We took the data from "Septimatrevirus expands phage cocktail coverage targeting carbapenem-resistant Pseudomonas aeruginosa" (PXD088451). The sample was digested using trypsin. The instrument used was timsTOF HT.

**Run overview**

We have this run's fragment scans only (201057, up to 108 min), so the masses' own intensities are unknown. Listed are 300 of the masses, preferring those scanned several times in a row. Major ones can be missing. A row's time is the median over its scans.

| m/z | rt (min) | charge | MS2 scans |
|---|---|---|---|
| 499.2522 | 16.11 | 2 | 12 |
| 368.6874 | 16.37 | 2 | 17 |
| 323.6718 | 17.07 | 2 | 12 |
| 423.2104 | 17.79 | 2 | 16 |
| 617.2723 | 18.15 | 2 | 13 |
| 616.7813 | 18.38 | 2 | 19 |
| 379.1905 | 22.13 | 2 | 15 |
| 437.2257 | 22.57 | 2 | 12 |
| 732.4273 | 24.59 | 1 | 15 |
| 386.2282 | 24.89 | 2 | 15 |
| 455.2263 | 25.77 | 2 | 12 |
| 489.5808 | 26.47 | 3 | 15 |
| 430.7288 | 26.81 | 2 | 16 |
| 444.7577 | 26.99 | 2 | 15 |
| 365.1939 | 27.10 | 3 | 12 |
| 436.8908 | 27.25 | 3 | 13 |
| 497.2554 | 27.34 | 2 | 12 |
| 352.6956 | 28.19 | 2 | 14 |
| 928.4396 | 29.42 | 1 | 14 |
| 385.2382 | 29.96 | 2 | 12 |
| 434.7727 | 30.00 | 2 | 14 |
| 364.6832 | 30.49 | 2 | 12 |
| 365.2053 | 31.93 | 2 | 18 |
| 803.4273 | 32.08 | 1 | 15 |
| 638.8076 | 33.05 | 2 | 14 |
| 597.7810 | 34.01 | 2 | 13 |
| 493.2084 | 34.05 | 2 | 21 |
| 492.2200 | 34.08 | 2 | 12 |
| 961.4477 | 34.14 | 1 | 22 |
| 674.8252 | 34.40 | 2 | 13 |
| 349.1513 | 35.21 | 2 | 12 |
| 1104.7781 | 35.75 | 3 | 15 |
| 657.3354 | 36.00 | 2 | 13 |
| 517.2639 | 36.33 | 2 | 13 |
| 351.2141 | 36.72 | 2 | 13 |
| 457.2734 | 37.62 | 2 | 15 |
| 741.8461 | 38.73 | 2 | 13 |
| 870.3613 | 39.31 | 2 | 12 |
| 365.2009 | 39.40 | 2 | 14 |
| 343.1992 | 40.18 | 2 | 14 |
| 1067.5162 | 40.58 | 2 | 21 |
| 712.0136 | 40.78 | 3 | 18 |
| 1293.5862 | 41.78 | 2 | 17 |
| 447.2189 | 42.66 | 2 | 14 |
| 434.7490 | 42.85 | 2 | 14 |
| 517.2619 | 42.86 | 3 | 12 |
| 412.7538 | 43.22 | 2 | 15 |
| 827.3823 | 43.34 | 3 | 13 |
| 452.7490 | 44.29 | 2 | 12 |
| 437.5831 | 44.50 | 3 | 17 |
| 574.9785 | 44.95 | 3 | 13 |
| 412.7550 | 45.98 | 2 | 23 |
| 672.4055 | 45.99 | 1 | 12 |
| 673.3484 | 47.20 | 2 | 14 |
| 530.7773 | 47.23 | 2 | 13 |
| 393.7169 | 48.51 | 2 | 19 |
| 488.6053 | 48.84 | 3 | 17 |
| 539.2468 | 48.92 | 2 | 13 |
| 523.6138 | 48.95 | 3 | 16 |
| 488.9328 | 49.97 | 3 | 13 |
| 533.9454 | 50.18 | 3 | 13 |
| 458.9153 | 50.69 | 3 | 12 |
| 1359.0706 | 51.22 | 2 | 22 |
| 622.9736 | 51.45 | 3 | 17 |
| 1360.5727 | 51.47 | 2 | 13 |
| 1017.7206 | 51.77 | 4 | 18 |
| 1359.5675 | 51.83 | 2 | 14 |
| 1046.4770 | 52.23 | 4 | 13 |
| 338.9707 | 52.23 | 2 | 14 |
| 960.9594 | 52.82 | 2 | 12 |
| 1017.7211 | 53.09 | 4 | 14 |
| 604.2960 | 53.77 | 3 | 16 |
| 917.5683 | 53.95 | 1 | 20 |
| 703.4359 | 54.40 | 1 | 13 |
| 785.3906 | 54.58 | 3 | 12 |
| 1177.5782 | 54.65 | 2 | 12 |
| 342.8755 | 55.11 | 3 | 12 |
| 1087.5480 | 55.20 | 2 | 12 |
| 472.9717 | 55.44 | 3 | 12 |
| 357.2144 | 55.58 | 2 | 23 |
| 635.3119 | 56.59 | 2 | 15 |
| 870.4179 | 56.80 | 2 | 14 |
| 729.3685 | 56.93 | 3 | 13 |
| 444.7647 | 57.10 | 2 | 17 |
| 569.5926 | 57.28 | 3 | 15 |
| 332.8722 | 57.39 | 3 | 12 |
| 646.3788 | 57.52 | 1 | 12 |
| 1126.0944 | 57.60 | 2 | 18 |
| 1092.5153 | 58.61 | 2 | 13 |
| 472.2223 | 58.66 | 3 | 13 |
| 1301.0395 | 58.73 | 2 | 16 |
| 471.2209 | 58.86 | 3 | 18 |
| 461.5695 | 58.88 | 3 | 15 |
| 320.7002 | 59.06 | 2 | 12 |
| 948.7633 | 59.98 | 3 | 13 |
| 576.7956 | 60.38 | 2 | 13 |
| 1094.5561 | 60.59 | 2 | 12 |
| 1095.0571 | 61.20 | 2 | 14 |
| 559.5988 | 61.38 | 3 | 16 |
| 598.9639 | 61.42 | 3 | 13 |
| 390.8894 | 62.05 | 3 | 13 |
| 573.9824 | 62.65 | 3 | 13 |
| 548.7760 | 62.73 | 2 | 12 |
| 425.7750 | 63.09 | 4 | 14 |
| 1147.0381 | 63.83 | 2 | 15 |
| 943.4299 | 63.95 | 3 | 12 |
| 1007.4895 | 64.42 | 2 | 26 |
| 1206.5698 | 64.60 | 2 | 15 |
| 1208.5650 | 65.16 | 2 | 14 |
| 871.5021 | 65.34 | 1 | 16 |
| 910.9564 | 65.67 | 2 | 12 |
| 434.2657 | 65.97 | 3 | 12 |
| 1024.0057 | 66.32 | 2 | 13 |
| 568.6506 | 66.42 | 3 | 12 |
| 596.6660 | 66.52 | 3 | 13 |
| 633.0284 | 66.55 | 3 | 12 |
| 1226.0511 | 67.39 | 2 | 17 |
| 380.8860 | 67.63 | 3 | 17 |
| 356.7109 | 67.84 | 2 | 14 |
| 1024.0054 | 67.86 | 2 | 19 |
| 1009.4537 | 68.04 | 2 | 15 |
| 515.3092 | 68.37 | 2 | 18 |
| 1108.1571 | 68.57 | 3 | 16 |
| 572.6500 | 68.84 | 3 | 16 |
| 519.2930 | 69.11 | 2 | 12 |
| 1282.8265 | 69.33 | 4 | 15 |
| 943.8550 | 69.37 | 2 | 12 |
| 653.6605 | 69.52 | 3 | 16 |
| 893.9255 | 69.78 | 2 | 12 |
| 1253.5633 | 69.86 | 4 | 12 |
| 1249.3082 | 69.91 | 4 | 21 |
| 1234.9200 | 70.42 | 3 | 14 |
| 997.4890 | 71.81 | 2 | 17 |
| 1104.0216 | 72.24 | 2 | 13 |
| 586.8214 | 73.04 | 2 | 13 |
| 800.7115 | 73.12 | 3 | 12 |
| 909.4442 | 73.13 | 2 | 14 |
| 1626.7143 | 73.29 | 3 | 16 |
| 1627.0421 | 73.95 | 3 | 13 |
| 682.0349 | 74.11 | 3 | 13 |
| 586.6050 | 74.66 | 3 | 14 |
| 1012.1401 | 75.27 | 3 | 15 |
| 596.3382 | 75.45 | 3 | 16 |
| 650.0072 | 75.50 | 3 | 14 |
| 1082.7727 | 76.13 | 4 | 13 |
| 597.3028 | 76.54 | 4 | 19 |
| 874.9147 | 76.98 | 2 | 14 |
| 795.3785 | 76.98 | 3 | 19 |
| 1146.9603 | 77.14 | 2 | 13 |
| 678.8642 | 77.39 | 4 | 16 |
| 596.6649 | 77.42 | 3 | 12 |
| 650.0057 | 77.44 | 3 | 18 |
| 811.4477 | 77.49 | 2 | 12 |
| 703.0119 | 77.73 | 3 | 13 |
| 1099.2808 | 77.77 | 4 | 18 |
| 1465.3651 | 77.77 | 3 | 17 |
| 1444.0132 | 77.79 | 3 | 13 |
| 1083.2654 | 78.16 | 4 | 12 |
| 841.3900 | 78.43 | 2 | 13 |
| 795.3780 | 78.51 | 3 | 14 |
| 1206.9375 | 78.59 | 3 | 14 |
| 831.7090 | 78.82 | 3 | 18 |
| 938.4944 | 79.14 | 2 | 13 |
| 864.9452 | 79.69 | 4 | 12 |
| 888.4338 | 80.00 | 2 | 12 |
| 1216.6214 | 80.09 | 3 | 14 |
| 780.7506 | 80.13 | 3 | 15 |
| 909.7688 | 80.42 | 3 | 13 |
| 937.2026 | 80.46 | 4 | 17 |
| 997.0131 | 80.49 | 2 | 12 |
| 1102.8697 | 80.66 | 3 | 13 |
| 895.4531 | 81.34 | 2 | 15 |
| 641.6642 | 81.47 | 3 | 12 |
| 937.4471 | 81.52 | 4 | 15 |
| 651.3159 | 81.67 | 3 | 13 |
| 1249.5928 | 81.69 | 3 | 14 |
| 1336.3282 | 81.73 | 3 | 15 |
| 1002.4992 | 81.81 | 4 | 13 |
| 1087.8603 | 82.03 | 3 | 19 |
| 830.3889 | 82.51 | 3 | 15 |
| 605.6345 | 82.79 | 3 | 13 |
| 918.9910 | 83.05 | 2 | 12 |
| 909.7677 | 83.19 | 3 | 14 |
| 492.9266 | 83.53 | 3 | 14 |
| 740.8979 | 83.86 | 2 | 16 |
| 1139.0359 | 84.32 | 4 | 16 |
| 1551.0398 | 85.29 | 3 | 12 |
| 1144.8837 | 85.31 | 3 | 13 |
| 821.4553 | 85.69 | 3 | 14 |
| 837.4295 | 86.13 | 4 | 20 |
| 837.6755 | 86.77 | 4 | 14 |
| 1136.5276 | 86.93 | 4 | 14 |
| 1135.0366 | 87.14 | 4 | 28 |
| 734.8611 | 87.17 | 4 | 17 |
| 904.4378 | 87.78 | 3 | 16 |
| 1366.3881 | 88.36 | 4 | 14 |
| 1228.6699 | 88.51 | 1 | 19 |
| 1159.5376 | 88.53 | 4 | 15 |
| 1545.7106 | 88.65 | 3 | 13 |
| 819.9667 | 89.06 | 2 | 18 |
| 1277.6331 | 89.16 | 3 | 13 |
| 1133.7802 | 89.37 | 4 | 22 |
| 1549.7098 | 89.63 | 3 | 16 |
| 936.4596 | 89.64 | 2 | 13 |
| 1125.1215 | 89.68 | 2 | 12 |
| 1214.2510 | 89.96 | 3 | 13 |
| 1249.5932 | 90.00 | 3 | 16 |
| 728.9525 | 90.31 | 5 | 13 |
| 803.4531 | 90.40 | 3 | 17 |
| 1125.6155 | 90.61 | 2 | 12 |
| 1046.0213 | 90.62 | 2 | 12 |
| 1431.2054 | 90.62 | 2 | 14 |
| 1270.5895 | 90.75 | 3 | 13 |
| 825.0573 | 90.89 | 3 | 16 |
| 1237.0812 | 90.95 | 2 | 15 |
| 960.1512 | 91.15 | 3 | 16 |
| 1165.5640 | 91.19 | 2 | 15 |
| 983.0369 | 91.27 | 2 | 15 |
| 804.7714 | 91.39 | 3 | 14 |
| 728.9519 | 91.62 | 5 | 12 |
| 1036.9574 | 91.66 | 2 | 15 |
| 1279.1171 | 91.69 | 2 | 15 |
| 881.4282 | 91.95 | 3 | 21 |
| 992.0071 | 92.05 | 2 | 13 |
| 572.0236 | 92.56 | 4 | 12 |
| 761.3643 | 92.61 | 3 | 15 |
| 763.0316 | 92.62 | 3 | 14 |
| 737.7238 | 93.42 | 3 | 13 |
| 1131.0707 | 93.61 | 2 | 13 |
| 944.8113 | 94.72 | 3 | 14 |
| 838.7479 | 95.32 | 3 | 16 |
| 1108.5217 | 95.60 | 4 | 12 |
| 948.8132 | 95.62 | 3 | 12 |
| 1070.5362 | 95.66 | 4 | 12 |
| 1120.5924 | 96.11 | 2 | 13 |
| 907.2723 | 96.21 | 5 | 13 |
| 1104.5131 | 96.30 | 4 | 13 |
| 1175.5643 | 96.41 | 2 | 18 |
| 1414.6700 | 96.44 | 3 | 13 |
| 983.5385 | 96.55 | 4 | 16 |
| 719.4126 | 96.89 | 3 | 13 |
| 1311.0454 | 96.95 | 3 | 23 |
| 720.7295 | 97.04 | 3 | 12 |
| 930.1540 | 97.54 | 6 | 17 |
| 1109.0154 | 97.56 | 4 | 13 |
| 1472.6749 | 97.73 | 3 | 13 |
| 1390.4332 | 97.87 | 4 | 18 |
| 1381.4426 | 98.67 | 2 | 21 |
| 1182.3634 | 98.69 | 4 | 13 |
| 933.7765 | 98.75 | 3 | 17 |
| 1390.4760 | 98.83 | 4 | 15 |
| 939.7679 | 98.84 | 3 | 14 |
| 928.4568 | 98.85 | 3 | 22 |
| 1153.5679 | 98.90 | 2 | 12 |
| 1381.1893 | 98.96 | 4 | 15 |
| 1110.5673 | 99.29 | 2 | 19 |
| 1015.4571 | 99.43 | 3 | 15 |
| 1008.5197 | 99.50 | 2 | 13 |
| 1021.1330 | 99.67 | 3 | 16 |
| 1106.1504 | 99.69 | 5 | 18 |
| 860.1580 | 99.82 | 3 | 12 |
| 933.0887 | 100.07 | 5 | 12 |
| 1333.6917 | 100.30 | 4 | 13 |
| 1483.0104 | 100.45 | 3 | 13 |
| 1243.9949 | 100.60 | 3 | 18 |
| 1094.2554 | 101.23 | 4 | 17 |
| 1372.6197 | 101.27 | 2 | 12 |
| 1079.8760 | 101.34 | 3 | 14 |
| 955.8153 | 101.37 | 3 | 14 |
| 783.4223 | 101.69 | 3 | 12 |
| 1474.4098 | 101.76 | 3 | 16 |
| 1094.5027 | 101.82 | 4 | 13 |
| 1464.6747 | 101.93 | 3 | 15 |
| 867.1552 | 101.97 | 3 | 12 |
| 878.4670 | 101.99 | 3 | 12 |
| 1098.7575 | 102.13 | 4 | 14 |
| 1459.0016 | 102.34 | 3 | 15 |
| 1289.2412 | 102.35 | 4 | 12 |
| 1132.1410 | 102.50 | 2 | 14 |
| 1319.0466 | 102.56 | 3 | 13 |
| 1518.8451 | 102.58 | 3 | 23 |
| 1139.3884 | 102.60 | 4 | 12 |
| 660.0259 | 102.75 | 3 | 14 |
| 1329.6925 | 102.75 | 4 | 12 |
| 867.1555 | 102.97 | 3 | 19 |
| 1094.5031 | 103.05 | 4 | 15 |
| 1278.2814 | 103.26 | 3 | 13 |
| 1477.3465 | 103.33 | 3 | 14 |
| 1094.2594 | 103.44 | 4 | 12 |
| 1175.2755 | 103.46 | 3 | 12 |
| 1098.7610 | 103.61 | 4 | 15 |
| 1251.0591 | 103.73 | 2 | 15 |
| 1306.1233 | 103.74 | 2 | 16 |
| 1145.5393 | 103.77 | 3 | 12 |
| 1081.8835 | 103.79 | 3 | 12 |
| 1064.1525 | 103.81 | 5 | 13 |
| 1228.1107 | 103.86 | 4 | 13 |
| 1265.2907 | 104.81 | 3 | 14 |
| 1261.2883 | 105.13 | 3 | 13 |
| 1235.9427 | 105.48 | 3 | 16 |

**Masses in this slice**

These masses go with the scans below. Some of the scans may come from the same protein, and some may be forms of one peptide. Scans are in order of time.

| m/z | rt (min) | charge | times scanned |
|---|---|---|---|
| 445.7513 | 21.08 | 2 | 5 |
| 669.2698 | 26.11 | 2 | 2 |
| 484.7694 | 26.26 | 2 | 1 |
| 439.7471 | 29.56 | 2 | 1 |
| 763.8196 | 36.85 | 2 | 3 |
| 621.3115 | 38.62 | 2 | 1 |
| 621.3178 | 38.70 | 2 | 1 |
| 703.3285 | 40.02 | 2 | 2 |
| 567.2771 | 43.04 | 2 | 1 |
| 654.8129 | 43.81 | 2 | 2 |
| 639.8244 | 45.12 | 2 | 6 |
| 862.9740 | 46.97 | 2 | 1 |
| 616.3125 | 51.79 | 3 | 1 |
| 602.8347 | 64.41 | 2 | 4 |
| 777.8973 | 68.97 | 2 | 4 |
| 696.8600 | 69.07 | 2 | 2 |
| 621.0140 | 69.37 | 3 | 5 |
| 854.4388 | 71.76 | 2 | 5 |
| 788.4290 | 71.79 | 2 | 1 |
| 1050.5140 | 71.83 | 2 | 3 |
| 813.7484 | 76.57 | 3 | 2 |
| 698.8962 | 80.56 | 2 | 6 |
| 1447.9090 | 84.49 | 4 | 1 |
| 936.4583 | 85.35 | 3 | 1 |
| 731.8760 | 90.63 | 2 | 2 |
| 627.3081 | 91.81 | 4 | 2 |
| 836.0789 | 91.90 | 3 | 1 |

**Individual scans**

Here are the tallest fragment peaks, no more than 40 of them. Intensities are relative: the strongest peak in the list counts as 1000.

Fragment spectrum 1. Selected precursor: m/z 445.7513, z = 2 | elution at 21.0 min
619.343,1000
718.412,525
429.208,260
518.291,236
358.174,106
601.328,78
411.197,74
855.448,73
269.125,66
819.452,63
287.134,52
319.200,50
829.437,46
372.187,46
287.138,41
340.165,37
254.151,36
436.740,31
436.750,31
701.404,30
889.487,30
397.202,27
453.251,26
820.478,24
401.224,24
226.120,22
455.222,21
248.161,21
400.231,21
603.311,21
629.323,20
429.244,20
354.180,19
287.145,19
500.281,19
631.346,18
Assigned peaks:
* 248.161 = y2
* 319.200 = y3
* 518.291 = y5
* 619.343 = y6
* 718.412 = y7
* 819.452 = y8
* 429.244 = y4-H2O
* 500.281 = y5-H2O
* 601.328 = y6-H2O
* 401.224 = y8-H2O++
* 254.151 = b3-H2O
* 436.750 = prec-H2O++
* 372.187 = TAQA internal
Peptide matches: {"ATVTAQATK": "99%"}

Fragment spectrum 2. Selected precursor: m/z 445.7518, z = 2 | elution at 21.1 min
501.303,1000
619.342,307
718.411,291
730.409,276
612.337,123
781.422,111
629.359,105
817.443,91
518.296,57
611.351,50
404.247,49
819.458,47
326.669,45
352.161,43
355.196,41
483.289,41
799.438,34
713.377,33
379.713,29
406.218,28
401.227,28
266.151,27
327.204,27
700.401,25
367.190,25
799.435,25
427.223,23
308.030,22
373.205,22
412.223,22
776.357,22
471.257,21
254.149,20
Same precursor as scan 1 and at about the same time. Shared peaks include that scan's y5, y6, y7 and y8.
Assigned peaks:
* 518.296 = y5
* 619.342 = y6
* 718.411 = y7
* 819.458 = y8
* 373.205 = b4
* 700.401 = y7-H2O
* 401.227 = y8-H2O++
* 254.149 = b3-H2O
* 355.196 = b4-H2O
Peptide matches: {"ATVTAQATK": "99%"}

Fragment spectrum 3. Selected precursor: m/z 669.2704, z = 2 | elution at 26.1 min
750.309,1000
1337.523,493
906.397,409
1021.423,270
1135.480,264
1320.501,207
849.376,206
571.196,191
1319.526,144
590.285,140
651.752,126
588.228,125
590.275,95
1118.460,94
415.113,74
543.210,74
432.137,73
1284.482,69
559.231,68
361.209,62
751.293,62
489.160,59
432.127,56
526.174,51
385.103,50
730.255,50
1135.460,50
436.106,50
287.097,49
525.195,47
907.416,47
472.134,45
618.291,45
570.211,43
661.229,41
Assigned peaks:
* 361.209 = y3
* 590.275 = y5
* 750.309 = y6
* 849.376 = y7
* 906.397 = y8
* 1021.423 = y9
* 1135.460 = y10
* 432.137 = b4
* 489.160 = b5
* 588.228 = b6
* 1118.460 = y10-NH3
* 559.231 = y10-H2O++
* 415.113 = b4-NH3
* 472.134 = b5-NH3
* 570.211 = b6-H2O
* 571.196 = b6-NH3
* 730.255 = b7-H2O
* 1337.523 = prec
* 287.097 = NDG internal
Peptide matches: {"SDNDGVC[+57.0215]DNVDK": "99%"}

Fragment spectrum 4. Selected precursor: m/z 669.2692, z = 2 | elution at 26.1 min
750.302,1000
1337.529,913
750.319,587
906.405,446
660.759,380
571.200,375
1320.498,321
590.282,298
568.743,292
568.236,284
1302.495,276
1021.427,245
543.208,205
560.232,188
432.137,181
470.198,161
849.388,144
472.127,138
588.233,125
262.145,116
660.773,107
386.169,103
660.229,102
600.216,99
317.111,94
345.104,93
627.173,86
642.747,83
Same precursor as scan 3 and at about the same time. Recurring here: that scan's b4, b6, y5, y6, y7, y8 and y9.
Assigned peaks:
* 262.145 = y2
* 590.282 = y5
* 750.302 = y6
* 849.388 = y7
* 906.405 = y8
* 1021.427 = y9
* 568.236 = y10++
* 317.111 = b3
* 432.137 = b4
* 588.233 = b6
* 472.127 = b5-NH3
* 571.200 = b6-NH3
* 560.232 = a6
* 660.759 = prec-NH3++
* 1337.529 = prec
* 345.104 = DND internal
* 386.169 = NDGV internal
* 568.743 = y10++ isotope
Peptide matches: {"SDNDGVC[+57.0215]DNVDK": "99%"}

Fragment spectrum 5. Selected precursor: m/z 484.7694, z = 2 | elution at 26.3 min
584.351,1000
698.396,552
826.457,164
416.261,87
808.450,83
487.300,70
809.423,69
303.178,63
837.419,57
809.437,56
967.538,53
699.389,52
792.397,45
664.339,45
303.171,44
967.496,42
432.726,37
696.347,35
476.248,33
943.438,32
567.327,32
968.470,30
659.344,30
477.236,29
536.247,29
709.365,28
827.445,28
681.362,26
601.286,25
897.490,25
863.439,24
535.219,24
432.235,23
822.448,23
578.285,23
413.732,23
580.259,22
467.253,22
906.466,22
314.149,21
Assigned peaks:
* 303.178 = y2
* 416.261 = y3
* 487.300 = y4
* 584.351 = y5
* 698.396 = y6
* 826.457 = y7
* 413.732 = y7++
* 897.490 = y8
* 567.327 = y5-NH3
* 681.362 = y6-NH3
* 809.423 = y7-NH3
* 536.247 = b6-NH3
* 476.248 = prec-NH3++
* 314.149 = AQN internal
Peptide matches: {"AAQNPALQR": "99%"}

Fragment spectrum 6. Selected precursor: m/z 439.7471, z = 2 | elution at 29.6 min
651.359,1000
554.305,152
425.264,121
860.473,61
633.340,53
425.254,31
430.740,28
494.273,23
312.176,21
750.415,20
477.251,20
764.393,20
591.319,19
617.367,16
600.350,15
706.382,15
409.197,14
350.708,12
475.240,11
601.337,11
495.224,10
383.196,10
Assigned peaks:
* 312.176 = y2
* 425.264 = y3
* 554.305 = y4
* 651.359 = y5
* 750.415 = y6
* 633.340 = y5-H2O
* 430.740 = prec-H2O++
Peptide matches: {"QVPELHR": "99%"}

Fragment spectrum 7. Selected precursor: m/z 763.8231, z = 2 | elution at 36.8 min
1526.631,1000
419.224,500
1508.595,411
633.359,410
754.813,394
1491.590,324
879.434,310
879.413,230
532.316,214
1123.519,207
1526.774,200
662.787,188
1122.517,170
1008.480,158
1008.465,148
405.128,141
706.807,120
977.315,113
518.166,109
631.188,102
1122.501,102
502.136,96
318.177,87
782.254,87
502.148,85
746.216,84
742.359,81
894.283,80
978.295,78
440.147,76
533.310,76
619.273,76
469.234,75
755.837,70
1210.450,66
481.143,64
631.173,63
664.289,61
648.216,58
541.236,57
Assigned peaks:
* 318.177 = y4
* 419.224 = y5
* 532.316 = y6
* 633.359 = y7
* 879.434 = y9
* 1008.465 = y10
* 1122.517 = y11
* 619.273 = y12++
* 662.787 = y13++
* 405.128 = b4
* 648.216 = b6
* 894.283 = b8
* 502.136 = b5-NH3
* 631.188 = b6-NH3
* 746.216 = b7-NH3
* 977.315 = b9-H2O
* 978.295 = b9-NH3
* 754.813 = prec-H2O++
* 1526.631 = prec
* 1123.519 = y11 isotope
Peptide matches: {"DSSDNEDMTITGGGK": "99%"}

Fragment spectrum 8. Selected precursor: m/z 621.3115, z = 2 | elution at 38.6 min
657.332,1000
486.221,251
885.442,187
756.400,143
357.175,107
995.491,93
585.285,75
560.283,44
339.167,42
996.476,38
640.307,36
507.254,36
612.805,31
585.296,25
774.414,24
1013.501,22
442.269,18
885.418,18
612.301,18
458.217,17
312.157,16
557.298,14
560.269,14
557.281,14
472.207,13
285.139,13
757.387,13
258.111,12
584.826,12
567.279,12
Assigned peaks:
* 560.283 = y5
* 657.332 = y6
* 756.400 = y7
* 885.442 = y8
* 1013.501 = y9
* 507.254 = y9++
* 357.175 = b3
* 486.221 = b4
* 585.285 = b5
* 640.307 = y6-NH3
* 995.491 = y9-H2O
* 996.476 = y9-NH3
* 339.167 = b3-H2O
* 567.279 = b5-H2O
* 612.301 = prec-H2O++
* 258.111 = QE internal
Peptide matches: {"DLQEVPGQAER": "99%"}

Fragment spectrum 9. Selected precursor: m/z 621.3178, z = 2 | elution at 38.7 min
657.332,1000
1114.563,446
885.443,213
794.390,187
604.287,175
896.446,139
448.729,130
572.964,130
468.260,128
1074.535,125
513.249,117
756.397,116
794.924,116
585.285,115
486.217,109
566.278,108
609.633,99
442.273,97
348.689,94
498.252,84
The same precursor as scan 8 and at about the same time. Shared peaks include scan 8's b4, b5, y6, y7 and y8.
Assigned peaks:
* 657.332 = y6
* 756.397 = y7
* 885.443 = y8
* 486.217 = b4
* 585.285 = b5
* 498.252 = y9-H2O++
Peptide matches: {"DLQEVPGQAER": "90%"}

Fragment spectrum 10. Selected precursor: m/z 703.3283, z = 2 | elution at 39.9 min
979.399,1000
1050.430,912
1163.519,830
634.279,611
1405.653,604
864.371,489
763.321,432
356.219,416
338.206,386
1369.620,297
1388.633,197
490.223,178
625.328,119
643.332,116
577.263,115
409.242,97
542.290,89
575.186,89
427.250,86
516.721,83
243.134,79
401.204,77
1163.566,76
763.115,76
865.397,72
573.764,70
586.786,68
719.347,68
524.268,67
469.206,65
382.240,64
Assigned peaks:
* 490.223 = y4
* 577.263 = y5
* 634.279 = y6
* 763.321 = y7
* 864.371 = y8
* 979.399 = y9
* 1050.430 = y10
* 1163.519 = y11
* 243.134 = b2
* 356.219 = b3
* 427.250 = b4
* 643.332 = b6
* 516.721 = y10-H2O++
* 338.206 = b3-H2O
* 409.242 = b4-H2O
* 524.268 = b5-H2O
* 1405.653 = prec
* 401.204 = LADT internal
Peptide matches: {"ELLADTEGSGEER": "99%"}

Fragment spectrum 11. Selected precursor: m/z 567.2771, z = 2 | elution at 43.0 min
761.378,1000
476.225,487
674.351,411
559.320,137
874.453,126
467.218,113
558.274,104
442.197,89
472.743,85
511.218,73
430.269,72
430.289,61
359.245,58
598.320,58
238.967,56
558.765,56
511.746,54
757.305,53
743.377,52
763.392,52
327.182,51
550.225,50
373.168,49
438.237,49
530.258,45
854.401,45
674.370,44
Assigned peaks:
* 359.245 = y3
* 430.269 = y4
* 559.320 = y5
* 674.351 = y6
* 761.378 = y7
* 874.453 = y8
* 373.168 = b4
* 743.377 = y7-H2O
* 472.743 = y9-NH3++
* 442.197 = b5-H2O
* 757.305 = b8-H2O
* 558.274 = prec-H2O++
* 558.765 = prec-NH3++
Peptide matches: {"DGSLSDEAALR": "99%"}

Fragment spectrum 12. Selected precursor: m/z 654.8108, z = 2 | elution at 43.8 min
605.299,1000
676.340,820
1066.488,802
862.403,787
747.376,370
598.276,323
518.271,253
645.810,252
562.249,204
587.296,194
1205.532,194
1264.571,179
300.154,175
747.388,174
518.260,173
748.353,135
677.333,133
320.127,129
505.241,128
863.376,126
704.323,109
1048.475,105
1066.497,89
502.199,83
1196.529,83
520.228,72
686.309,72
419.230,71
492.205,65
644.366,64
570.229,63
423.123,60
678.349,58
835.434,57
Assigned peaks:
* 518.271 = y6
* 605.299 = y7
* 676.340 = y8
* 747.376 = y9
* 862.403 = y10
* 505.241 = y11++
* 1066.488 = y12
* 598.276 = y13++
* 300.154 = b3
* 562.249 = b5
* 704.323 = b7
* 587.296 = y7-H2O
* 1048.475 = y12-H2O
* 686.309 = b7-H2O
* 645.810 = prec-H2O++
* 320.127 = GFD internal
Peptide matches: {"LEGFDAASGGATGR": "99%"}

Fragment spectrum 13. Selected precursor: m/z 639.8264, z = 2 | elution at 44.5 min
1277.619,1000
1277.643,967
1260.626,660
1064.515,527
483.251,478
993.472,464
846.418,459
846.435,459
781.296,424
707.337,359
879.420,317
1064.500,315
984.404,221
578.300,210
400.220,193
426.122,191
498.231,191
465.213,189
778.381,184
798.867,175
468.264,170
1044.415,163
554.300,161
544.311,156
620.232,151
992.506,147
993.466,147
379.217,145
Assigned peaks:
* 465.213 = y4
* 578.300 = y5
* 707.337 = y6
* 778.381 = y7
* 879.420 = y8
* 992.506 = y9
* 400.220 = b5
* 483.251 = b6-H2O
* 554.300 = b7-H2O
Peptide matches: {"AGSALTAEIGNM[+15.9949]K": "99%"}

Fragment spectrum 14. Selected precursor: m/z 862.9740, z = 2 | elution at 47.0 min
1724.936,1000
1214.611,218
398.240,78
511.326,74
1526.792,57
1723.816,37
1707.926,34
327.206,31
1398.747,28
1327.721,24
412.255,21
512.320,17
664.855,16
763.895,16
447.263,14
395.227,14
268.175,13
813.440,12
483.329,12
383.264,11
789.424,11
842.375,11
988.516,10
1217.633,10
Assigned peaks:
* 447.263 = y4
* 789.424 = y7
* 988.516 = y9
* 1214.611 = y11
* 1327.721 = y12
* 1398.747 = y13
* 1526.792 = y14
* 763.895 = y14++
* 813.440 = y15++
* 327.206 = b3
* 398.240 = b4
* 511.326 = b5
* 483.329 = a5
* 1724.936 = prec
* 412.255 = VQAL internal
Peptide matches: {"VVQALPEAQLNDSGKR": "99%"}

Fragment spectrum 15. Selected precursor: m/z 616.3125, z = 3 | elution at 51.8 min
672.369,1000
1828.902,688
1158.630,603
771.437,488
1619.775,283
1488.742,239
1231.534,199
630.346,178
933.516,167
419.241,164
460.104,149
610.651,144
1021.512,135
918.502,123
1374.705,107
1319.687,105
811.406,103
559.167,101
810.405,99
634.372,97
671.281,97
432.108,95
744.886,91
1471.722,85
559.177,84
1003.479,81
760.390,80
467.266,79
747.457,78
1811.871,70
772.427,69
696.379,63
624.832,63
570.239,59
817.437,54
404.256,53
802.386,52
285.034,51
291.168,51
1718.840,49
Assigned peaks:
* 419.241 = y3
* 634.372 = y5
* 747.457 = y6
* 933.516 = y8
* 467.266 = y8++
* 1158.630 = y10
* 630.346 = y11++
* 1374.705 = y12
* 1488.742 = y13
* 744.886 = y13++
* 1619.775 = y14
* 810.405 = y14++
* 1718.840 = y15
* 1471.722 = y13-NH3
* 570.239 = b5-H2O
* 671.281 = b6-H2O
Peptide matches: {"QVMNDTPQGELSKPFR": "99%"}

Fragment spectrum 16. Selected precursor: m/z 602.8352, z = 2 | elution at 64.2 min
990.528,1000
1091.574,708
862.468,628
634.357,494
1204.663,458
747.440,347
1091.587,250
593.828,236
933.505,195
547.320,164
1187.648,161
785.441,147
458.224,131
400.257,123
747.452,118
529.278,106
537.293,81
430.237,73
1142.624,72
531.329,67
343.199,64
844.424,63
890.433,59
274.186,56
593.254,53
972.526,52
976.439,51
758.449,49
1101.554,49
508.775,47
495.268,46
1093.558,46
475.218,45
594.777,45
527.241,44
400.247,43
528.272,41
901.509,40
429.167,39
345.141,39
Assigned peaks:
* 400.257 = y4
* 547.320 = y5
* 634.357 = y6
* 747.440 = y7
* 862.468 = y8
* 933.505 = y9
* 990.528 = y10
* 1091.574 = y11
* 343.199 = b4
* 458.224 = b5
* 844.424 = b9-H2O
* 593.828 = prec-H2O++
* 1204.663 = prec
* 345.141 = TGAD internal
Peptide matches: {"LTGADLSFGPVK": "99%"}

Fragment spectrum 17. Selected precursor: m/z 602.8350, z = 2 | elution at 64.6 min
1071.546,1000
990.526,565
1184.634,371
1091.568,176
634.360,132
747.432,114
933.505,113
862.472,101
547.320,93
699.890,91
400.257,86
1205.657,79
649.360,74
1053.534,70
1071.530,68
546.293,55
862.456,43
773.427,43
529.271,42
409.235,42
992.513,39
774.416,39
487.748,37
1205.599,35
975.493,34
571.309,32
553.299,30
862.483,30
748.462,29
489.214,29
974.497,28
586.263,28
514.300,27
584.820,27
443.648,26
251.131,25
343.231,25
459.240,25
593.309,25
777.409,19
Same precursor as scan 16 and at about the same time. Recurring here: that scan's y4, y5, y6, y7, y8, y9, y10 and y11.
Assigned peaks:
* 343.231 = y3
* 400.257 = y4
* 547.320 = y5
* 634.360 = y6
* 747.432 = y7
* 862.472 = y8
* 933.505 = y9
* 990.526 = y10
* 1091.568 = y11
* 546.293 = y11++
* 571.309 = b6
* 553.299 = b6-H2O
Peptide matches: {"LTGADLSFGPVK": "99%"}

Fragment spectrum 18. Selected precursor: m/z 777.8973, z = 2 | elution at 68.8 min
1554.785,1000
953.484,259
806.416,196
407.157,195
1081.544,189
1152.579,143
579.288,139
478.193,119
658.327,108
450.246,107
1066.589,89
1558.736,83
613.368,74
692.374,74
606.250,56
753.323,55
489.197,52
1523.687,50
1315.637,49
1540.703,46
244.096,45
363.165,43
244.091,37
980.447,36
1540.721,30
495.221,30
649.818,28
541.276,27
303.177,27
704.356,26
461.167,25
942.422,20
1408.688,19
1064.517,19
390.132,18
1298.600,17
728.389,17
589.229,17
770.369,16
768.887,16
Assigned peaks:
* 613.368 = y5
* 728.389 = y6
* 1066.589 = y9
* 704.356 = y12++
* 489.197 = b4
* 942.422 = b8
* 768.887 = prec-H2O++
* 1554.785 = prec
Peptide matches: {"FPDEPQLDPIVER": "90%"}

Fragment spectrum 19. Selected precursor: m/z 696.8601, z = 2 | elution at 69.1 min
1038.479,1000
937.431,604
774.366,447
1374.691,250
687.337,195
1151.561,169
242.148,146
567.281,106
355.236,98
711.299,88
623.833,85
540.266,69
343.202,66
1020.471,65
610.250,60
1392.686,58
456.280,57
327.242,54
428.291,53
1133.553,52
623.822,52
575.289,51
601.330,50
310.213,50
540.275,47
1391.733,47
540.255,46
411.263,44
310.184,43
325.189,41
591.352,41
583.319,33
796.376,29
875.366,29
Assigned peaks:
* 540.266 = y4
* 687.337 = y5
* 774.366 = y6
* 937.431 = y7
* 1038.479 = y8
* 1151.561 = y9
* 242.148 = b3
* 355.236 = b4
* 456.280 = b5
* 1020.471 = y8-H2O
* 1133.553 = y9-H2O
* 567.281 = y9-H2O++
* 623.822 = y10-H2O++
* 601.330 = b6-H2O
* 327.242 = a4
Peptide matches: {"GAILTYSFTEYK": "99%"}

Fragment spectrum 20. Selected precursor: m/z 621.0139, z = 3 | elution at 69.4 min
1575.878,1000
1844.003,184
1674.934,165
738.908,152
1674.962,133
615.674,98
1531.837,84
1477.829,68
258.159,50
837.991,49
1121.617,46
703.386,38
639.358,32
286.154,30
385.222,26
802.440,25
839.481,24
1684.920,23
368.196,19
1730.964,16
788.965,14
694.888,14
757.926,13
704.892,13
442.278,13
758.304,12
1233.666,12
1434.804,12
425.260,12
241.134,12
Assigned peaks:
* 442.278 = y4
* 1121.617 = y10
* 639.358 = y11++
* 703.386 = y12++
* 738.908 = y13++
* 1575.878 = y14
* 1674.934 = y15
* 837.991 = y15++
* 286.154 = b2
* 385.222 = b3
* 1233.666 = b11
* 258.159 = a2
Peptide matches: {"WVVAQRPPAEVWPVAR": "99%"}

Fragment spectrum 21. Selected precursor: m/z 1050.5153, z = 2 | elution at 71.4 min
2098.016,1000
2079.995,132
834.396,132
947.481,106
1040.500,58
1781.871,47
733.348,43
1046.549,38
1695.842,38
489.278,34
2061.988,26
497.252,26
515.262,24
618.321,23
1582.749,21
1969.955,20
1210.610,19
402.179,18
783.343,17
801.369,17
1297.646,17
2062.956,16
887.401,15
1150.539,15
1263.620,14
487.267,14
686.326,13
Assigned peaks: none made
Peptide matches: not identified

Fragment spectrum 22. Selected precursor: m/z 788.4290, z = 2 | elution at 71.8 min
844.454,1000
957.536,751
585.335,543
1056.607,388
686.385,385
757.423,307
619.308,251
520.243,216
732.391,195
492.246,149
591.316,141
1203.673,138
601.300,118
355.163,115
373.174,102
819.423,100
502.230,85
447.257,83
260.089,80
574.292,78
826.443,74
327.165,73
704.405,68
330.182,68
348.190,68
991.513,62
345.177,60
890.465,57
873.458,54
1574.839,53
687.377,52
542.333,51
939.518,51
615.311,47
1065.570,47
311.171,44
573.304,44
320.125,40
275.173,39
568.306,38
Assigned peaks:
* 275.173 = y2
* 585.335 = y5
* 686.385 = y6
* 757.423 = y7
* 844.454 = y8
* 957.536 = y9
* 1056.607 = y10
* 1203.673 = y11
* 260.089 = b3
* 373.174 = b4
* 520.243 = b5
* 619.308 = b6
* 732.391 = b7
* 819.423 = b8
* 890.465 = b9
* 991.513 = b10
* 568.306 = y5-NH3
* 826.443 = y8-H2O
* 939.518 = y9-H2O
* 355.163 = b4-H2O
* 502.230 = b5-H2O
* 601.300 = b6-H2O
* 345.177 = a4
* 492.246 = a5
* 591.316 = a6
* 311.171 = PNV internal
* 330.182 = SLF-H2O internal
* 348.190 = SLF internal
Peptide matches: {"GDSLFVLSATPNVQK": "99%"}

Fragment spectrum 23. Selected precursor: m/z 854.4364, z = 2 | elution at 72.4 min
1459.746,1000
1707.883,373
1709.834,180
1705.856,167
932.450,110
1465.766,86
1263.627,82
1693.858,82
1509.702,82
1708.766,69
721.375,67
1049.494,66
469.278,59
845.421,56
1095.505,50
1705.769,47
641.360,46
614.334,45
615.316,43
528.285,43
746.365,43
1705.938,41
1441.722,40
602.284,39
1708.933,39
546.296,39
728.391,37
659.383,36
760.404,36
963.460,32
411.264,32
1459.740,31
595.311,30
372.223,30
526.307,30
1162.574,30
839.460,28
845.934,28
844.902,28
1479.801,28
Assigned peaks:
* 372.223 = y4
* 469.278 = y5
* 526.307 = y6
* 760.404 = y8
* 1049.494 = y11
* 1162.574 = y12
* 1263.627 = y13
* 1459.740 = y15
* 546.296 = b5
* 659.383 = b6
* 595.311 = y7-H2O
* 1441.722 = y15-H2O
* 721.375 = y15-H2O++
* 528.285 = b5-H2O
* 641.360 = b6-H2O
* 728.391 = b7-H2O
* 845.421 = prec-H2O++
* 845.934 = prec-NH3++
* 411.264 = PVTL internal
Peptide matches: {"TFPVTLSDSFSGPGPAK": "99%"}

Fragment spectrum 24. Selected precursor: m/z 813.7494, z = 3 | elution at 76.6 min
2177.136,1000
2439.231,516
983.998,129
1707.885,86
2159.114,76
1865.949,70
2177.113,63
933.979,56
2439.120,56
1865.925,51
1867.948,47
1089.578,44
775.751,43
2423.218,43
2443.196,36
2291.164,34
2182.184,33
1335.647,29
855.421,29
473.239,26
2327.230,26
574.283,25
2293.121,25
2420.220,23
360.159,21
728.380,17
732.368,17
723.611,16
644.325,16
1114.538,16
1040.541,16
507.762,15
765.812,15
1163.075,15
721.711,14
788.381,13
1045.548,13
Assigned peaks:
* 1707.885 = y15
* 1865.949 = y17
* 983.998 = y18++
* 1040.541 = y19++
* 2177.136 = y20
* 360.159 = b3
* 473.239 = b4
* 574.283 = b5
* 732.368 = b7
* 2293.121 = b21
* 2159.114 = y20-H2O
* 2439.231 = prec
Peptide matches: {"FDPLTGTPLTHEAC[+57.0215]DQLTVVPK": "90%"}

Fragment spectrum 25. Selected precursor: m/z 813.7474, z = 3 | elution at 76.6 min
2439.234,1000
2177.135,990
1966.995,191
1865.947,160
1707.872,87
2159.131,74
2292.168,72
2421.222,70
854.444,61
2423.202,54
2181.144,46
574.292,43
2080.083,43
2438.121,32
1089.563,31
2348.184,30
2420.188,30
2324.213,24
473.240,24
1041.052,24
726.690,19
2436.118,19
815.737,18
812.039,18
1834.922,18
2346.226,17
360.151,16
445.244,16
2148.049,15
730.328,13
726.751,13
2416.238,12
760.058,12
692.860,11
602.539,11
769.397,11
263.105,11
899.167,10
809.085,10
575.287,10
Same precursor as scan 24 and at about the same time. Shared peaks include scan 24's b3, b4, b5, y15, y17 and y20.
Assigned peaks:
* 1707.872 = y15
* 854.444 = y15++
* 1865.947 = y17
* 1966.995 = y18
* 2080.083 = y19
* 2177.135 = y20
* 2292.168 = y21
* 263.105 = b2
* 360.151 = b3
* 473.240 = b4
* 574.292 = b5
* 2159.131 = y20-H2O
* 445.244 = a4
* 2439.234 = prec
Peptide matches: {"FDPLTGTPLTHEAC[+57.0215]DQLTVVPK": "90%"}

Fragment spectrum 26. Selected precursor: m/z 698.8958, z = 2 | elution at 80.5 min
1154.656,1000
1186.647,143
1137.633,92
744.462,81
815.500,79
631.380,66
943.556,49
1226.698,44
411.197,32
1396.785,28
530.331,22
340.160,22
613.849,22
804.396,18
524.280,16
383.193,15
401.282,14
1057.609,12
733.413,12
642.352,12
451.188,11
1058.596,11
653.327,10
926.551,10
Assigned peaks:
* 530.331 = y4
* 631.380 = y5
* 744.462 = y6
* 815.500 = y7
* 943.556 = y8
* 1057.609 = y9
* 1154.656 = y10
* 642.352 = y11++
* 653.327 = b6
* 1137.633 = y10-NH3
* 1396.785 = prec
* 340.160 = PNQ internal
* 411.197 = PNQA internal
* 524.280 = PNQAI internal
Peptide matches: {"LEPNQAITELLR": "99%"}

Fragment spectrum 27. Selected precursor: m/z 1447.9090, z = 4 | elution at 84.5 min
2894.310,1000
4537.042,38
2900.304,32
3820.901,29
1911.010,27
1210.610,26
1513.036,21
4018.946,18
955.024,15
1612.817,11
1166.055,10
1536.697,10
Assigned peaks: none made
Peptide matches: no confident match

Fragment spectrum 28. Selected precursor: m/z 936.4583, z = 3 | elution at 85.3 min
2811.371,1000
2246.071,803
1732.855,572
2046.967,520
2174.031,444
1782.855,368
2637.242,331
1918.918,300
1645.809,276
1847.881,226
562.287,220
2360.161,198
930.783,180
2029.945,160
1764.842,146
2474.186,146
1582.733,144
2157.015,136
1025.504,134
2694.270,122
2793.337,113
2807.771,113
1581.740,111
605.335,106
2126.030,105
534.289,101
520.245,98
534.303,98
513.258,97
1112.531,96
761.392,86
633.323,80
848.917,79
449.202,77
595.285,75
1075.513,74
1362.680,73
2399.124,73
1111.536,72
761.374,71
Assigned peaks:
* 595.285 = y5
* 1025.504 = y9
* 513.258 = y9++
* 1112.531 = y10
* 1362.680 = y12
* 1645.809 = y14
* 1732.855 = y15
* 1847.881 = y16
* 1918.918 = y17
* 2046.967 = y18
* 2246.071 = y20
* 2474.186 = y22
* 2637.242 = y23
* 2694.270 = y24
* 449.202 = b4
* 562.287 = b5
* 633.323 = b6
* 761.374 = b7
* 1075.513 = b10
* 1582.733 = b14
* 1782.855 = b16
* 2126.030 = b19
* 2399.124 = b22
* 2029.945 = y18-NH3
* 2157.015 = y19-H2O
* 1764.842 = b16-H2O
* 605.335 = a6
* 930.783 = prec-NH3+++
Peptide matches: {"LGYDIAQQADSPWHLSPFVSADYAR": "99%"}

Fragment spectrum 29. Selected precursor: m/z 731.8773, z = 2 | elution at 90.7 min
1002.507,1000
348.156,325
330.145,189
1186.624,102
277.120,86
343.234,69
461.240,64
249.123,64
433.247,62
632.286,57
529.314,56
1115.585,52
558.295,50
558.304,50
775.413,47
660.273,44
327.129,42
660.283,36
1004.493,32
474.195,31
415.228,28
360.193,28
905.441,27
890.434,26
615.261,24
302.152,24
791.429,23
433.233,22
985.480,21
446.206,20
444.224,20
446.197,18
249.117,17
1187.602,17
Assigned peaks:
* 343.234 = y3
* 529.314 = y4
* 1002.507 = y8
* 1115.585 = y9
* 1186.624 = y10
* 277.120 = b2
* 348.156 = b3
* 461.240 = b4
* 558.295 = b5
* 444.224 = y7-H2O++
* 985.480 = y8-NH3
* 330.145 = b3-H2O
* 249.123 = a2
* 433.247 = a4
* 327.129 = PDN internal
* 660.283 = PDNFW internal
Peptide matches: {"EFALPDNFWPVK": "99%"}

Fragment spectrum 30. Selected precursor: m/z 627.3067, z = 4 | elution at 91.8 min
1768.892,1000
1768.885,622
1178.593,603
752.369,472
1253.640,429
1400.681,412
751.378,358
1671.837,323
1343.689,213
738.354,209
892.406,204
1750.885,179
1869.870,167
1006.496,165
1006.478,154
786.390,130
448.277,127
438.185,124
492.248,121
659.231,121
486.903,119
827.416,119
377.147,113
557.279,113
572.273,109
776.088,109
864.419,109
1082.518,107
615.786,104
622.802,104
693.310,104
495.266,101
Assigned peaks:
* 693.310 = y5
* 1006.478 = y8
* 572.273 = y9++
* 615.786 = y10++
* 1400.681 = y12
* 751.378 = y13++
* 1671.837 = y15
* 1768.885 = y16
* 892.406 = b9
* 786.390 = b16++
* 738.354 = b21+++
* 827.416 = y15-H2O++
* 1750.885 = y16-H2O
* 622.802 = prec-H2O++++
Peptide matches: {"IGSSYETPGLTGLSHALEHMMFK": "99%"}

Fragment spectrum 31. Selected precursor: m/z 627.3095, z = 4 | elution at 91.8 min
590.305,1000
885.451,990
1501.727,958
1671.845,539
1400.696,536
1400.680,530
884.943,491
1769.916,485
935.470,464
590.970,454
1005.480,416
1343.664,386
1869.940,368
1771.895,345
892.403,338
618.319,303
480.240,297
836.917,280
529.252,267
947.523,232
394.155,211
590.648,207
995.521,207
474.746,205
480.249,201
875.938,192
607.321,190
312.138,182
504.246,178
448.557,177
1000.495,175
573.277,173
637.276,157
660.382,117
Same precursor as scan 30 and at about the same time. The peaks in common include that scan's b9, y12 and y15.
Assigned peaks:
* 1343.664 = y11
* 448.557 = y11+++
* 1400.680 = y12
* 1501.727 = y13
* 1671.845 = y15
* 884.943 = y16++
* 590.305 = y16+++
* 1869.940 = y17
* 935.470 = y17++
* 637.276 = b6
* 892.403 = b9
* 1005.480 = b10
* 875.938 = y16-H2O++
* 885.451 = y16++ isotope
Peptide matches: {"IGSSYETPGLTGLSHALEHMMFK": "90%"}

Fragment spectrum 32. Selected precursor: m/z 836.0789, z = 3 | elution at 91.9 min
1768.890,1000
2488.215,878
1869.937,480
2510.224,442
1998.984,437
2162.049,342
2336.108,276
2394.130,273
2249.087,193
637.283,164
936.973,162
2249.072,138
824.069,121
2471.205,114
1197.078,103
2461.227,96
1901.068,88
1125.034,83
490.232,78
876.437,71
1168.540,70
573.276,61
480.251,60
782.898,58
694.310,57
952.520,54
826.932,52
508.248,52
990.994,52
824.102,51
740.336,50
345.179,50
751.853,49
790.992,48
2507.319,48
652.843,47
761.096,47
Assigned peaks:
* 1768.890 = y16
* 1869.937 = y17
* 1998.984 = y18
* 2162.049 = y19
* 2249.072 = y20
* 1125.034 = y20++
* 2336.108 = y21
* 1197.078 = y22++
* 345.179 = b4
* 508.248 = b5
* 637.283 = b6
* 876.437 = y16-NH3++
* 990.994 = y18-H2O++
* 490.232 = b5-H2O
Peptide matches: {"IGSSYETPGLTGLSHALEHMMFK": "90%"}

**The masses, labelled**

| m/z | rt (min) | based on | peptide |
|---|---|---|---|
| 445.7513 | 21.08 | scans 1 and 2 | ATVTAQATK |
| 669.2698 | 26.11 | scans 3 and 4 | SDNDGVC[+57.0215]DNVDK |
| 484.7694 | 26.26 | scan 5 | AAQNPALQR |
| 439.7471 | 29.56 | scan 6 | QVPELHR |
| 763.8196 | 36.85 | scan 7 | DSSDNEDMTITGGGK |
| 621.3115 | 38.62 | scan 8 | DLQEVPGQAER |
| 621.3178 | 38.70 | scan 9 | DLQEVPGQAER |
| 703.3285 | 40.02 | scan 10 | ELLADTEGSGEER |
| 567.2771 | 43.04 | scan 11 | DGSLSDEAALR |
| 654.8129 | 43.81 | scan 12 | LEGFDAASGGATGR |
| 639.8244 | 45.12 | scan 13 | AGSALTAEIGNM[+15.9949]K |
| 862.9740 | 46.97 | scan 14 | VVQALPEAQLNDSGKR |
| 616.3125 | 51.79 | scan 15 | QVMNDTPQGELSKPFR |
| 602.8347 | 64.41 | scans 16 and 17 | LTGADLSFGPVK |
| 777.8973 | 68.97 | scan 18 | FPDEPQLDPIVER |
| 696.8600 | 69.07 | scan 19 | GAILTYSFTEYK |
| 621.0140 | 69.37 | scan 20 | WVVAQRPPAEVWPVAR |
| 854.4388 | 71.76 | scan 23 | TFPVTLSDSFSGPGPAK |
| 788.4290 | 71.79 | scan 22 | GDSLFVLSATPNVQK |
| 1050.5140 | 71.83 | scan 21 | no label |
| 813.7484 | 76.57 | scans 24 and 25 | FDPLTGTPLTHEAC[+57.0215]DQLTVVPK |
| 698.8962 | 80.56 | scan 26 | LEPNQAITELLR |
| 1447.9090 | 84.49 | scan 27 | no label |
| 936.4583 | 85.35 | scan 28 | LGYDIAQQADSPWHLSPFVSADYAR |
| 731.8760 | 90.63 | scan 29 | EFALPDNFWPVK |
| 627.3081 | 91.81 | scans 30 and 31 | IGSSYETPGLTGLSHALEHMMFK |
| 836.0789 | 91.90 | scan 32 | IGSSYETPGLTGLSHALEHMMFK |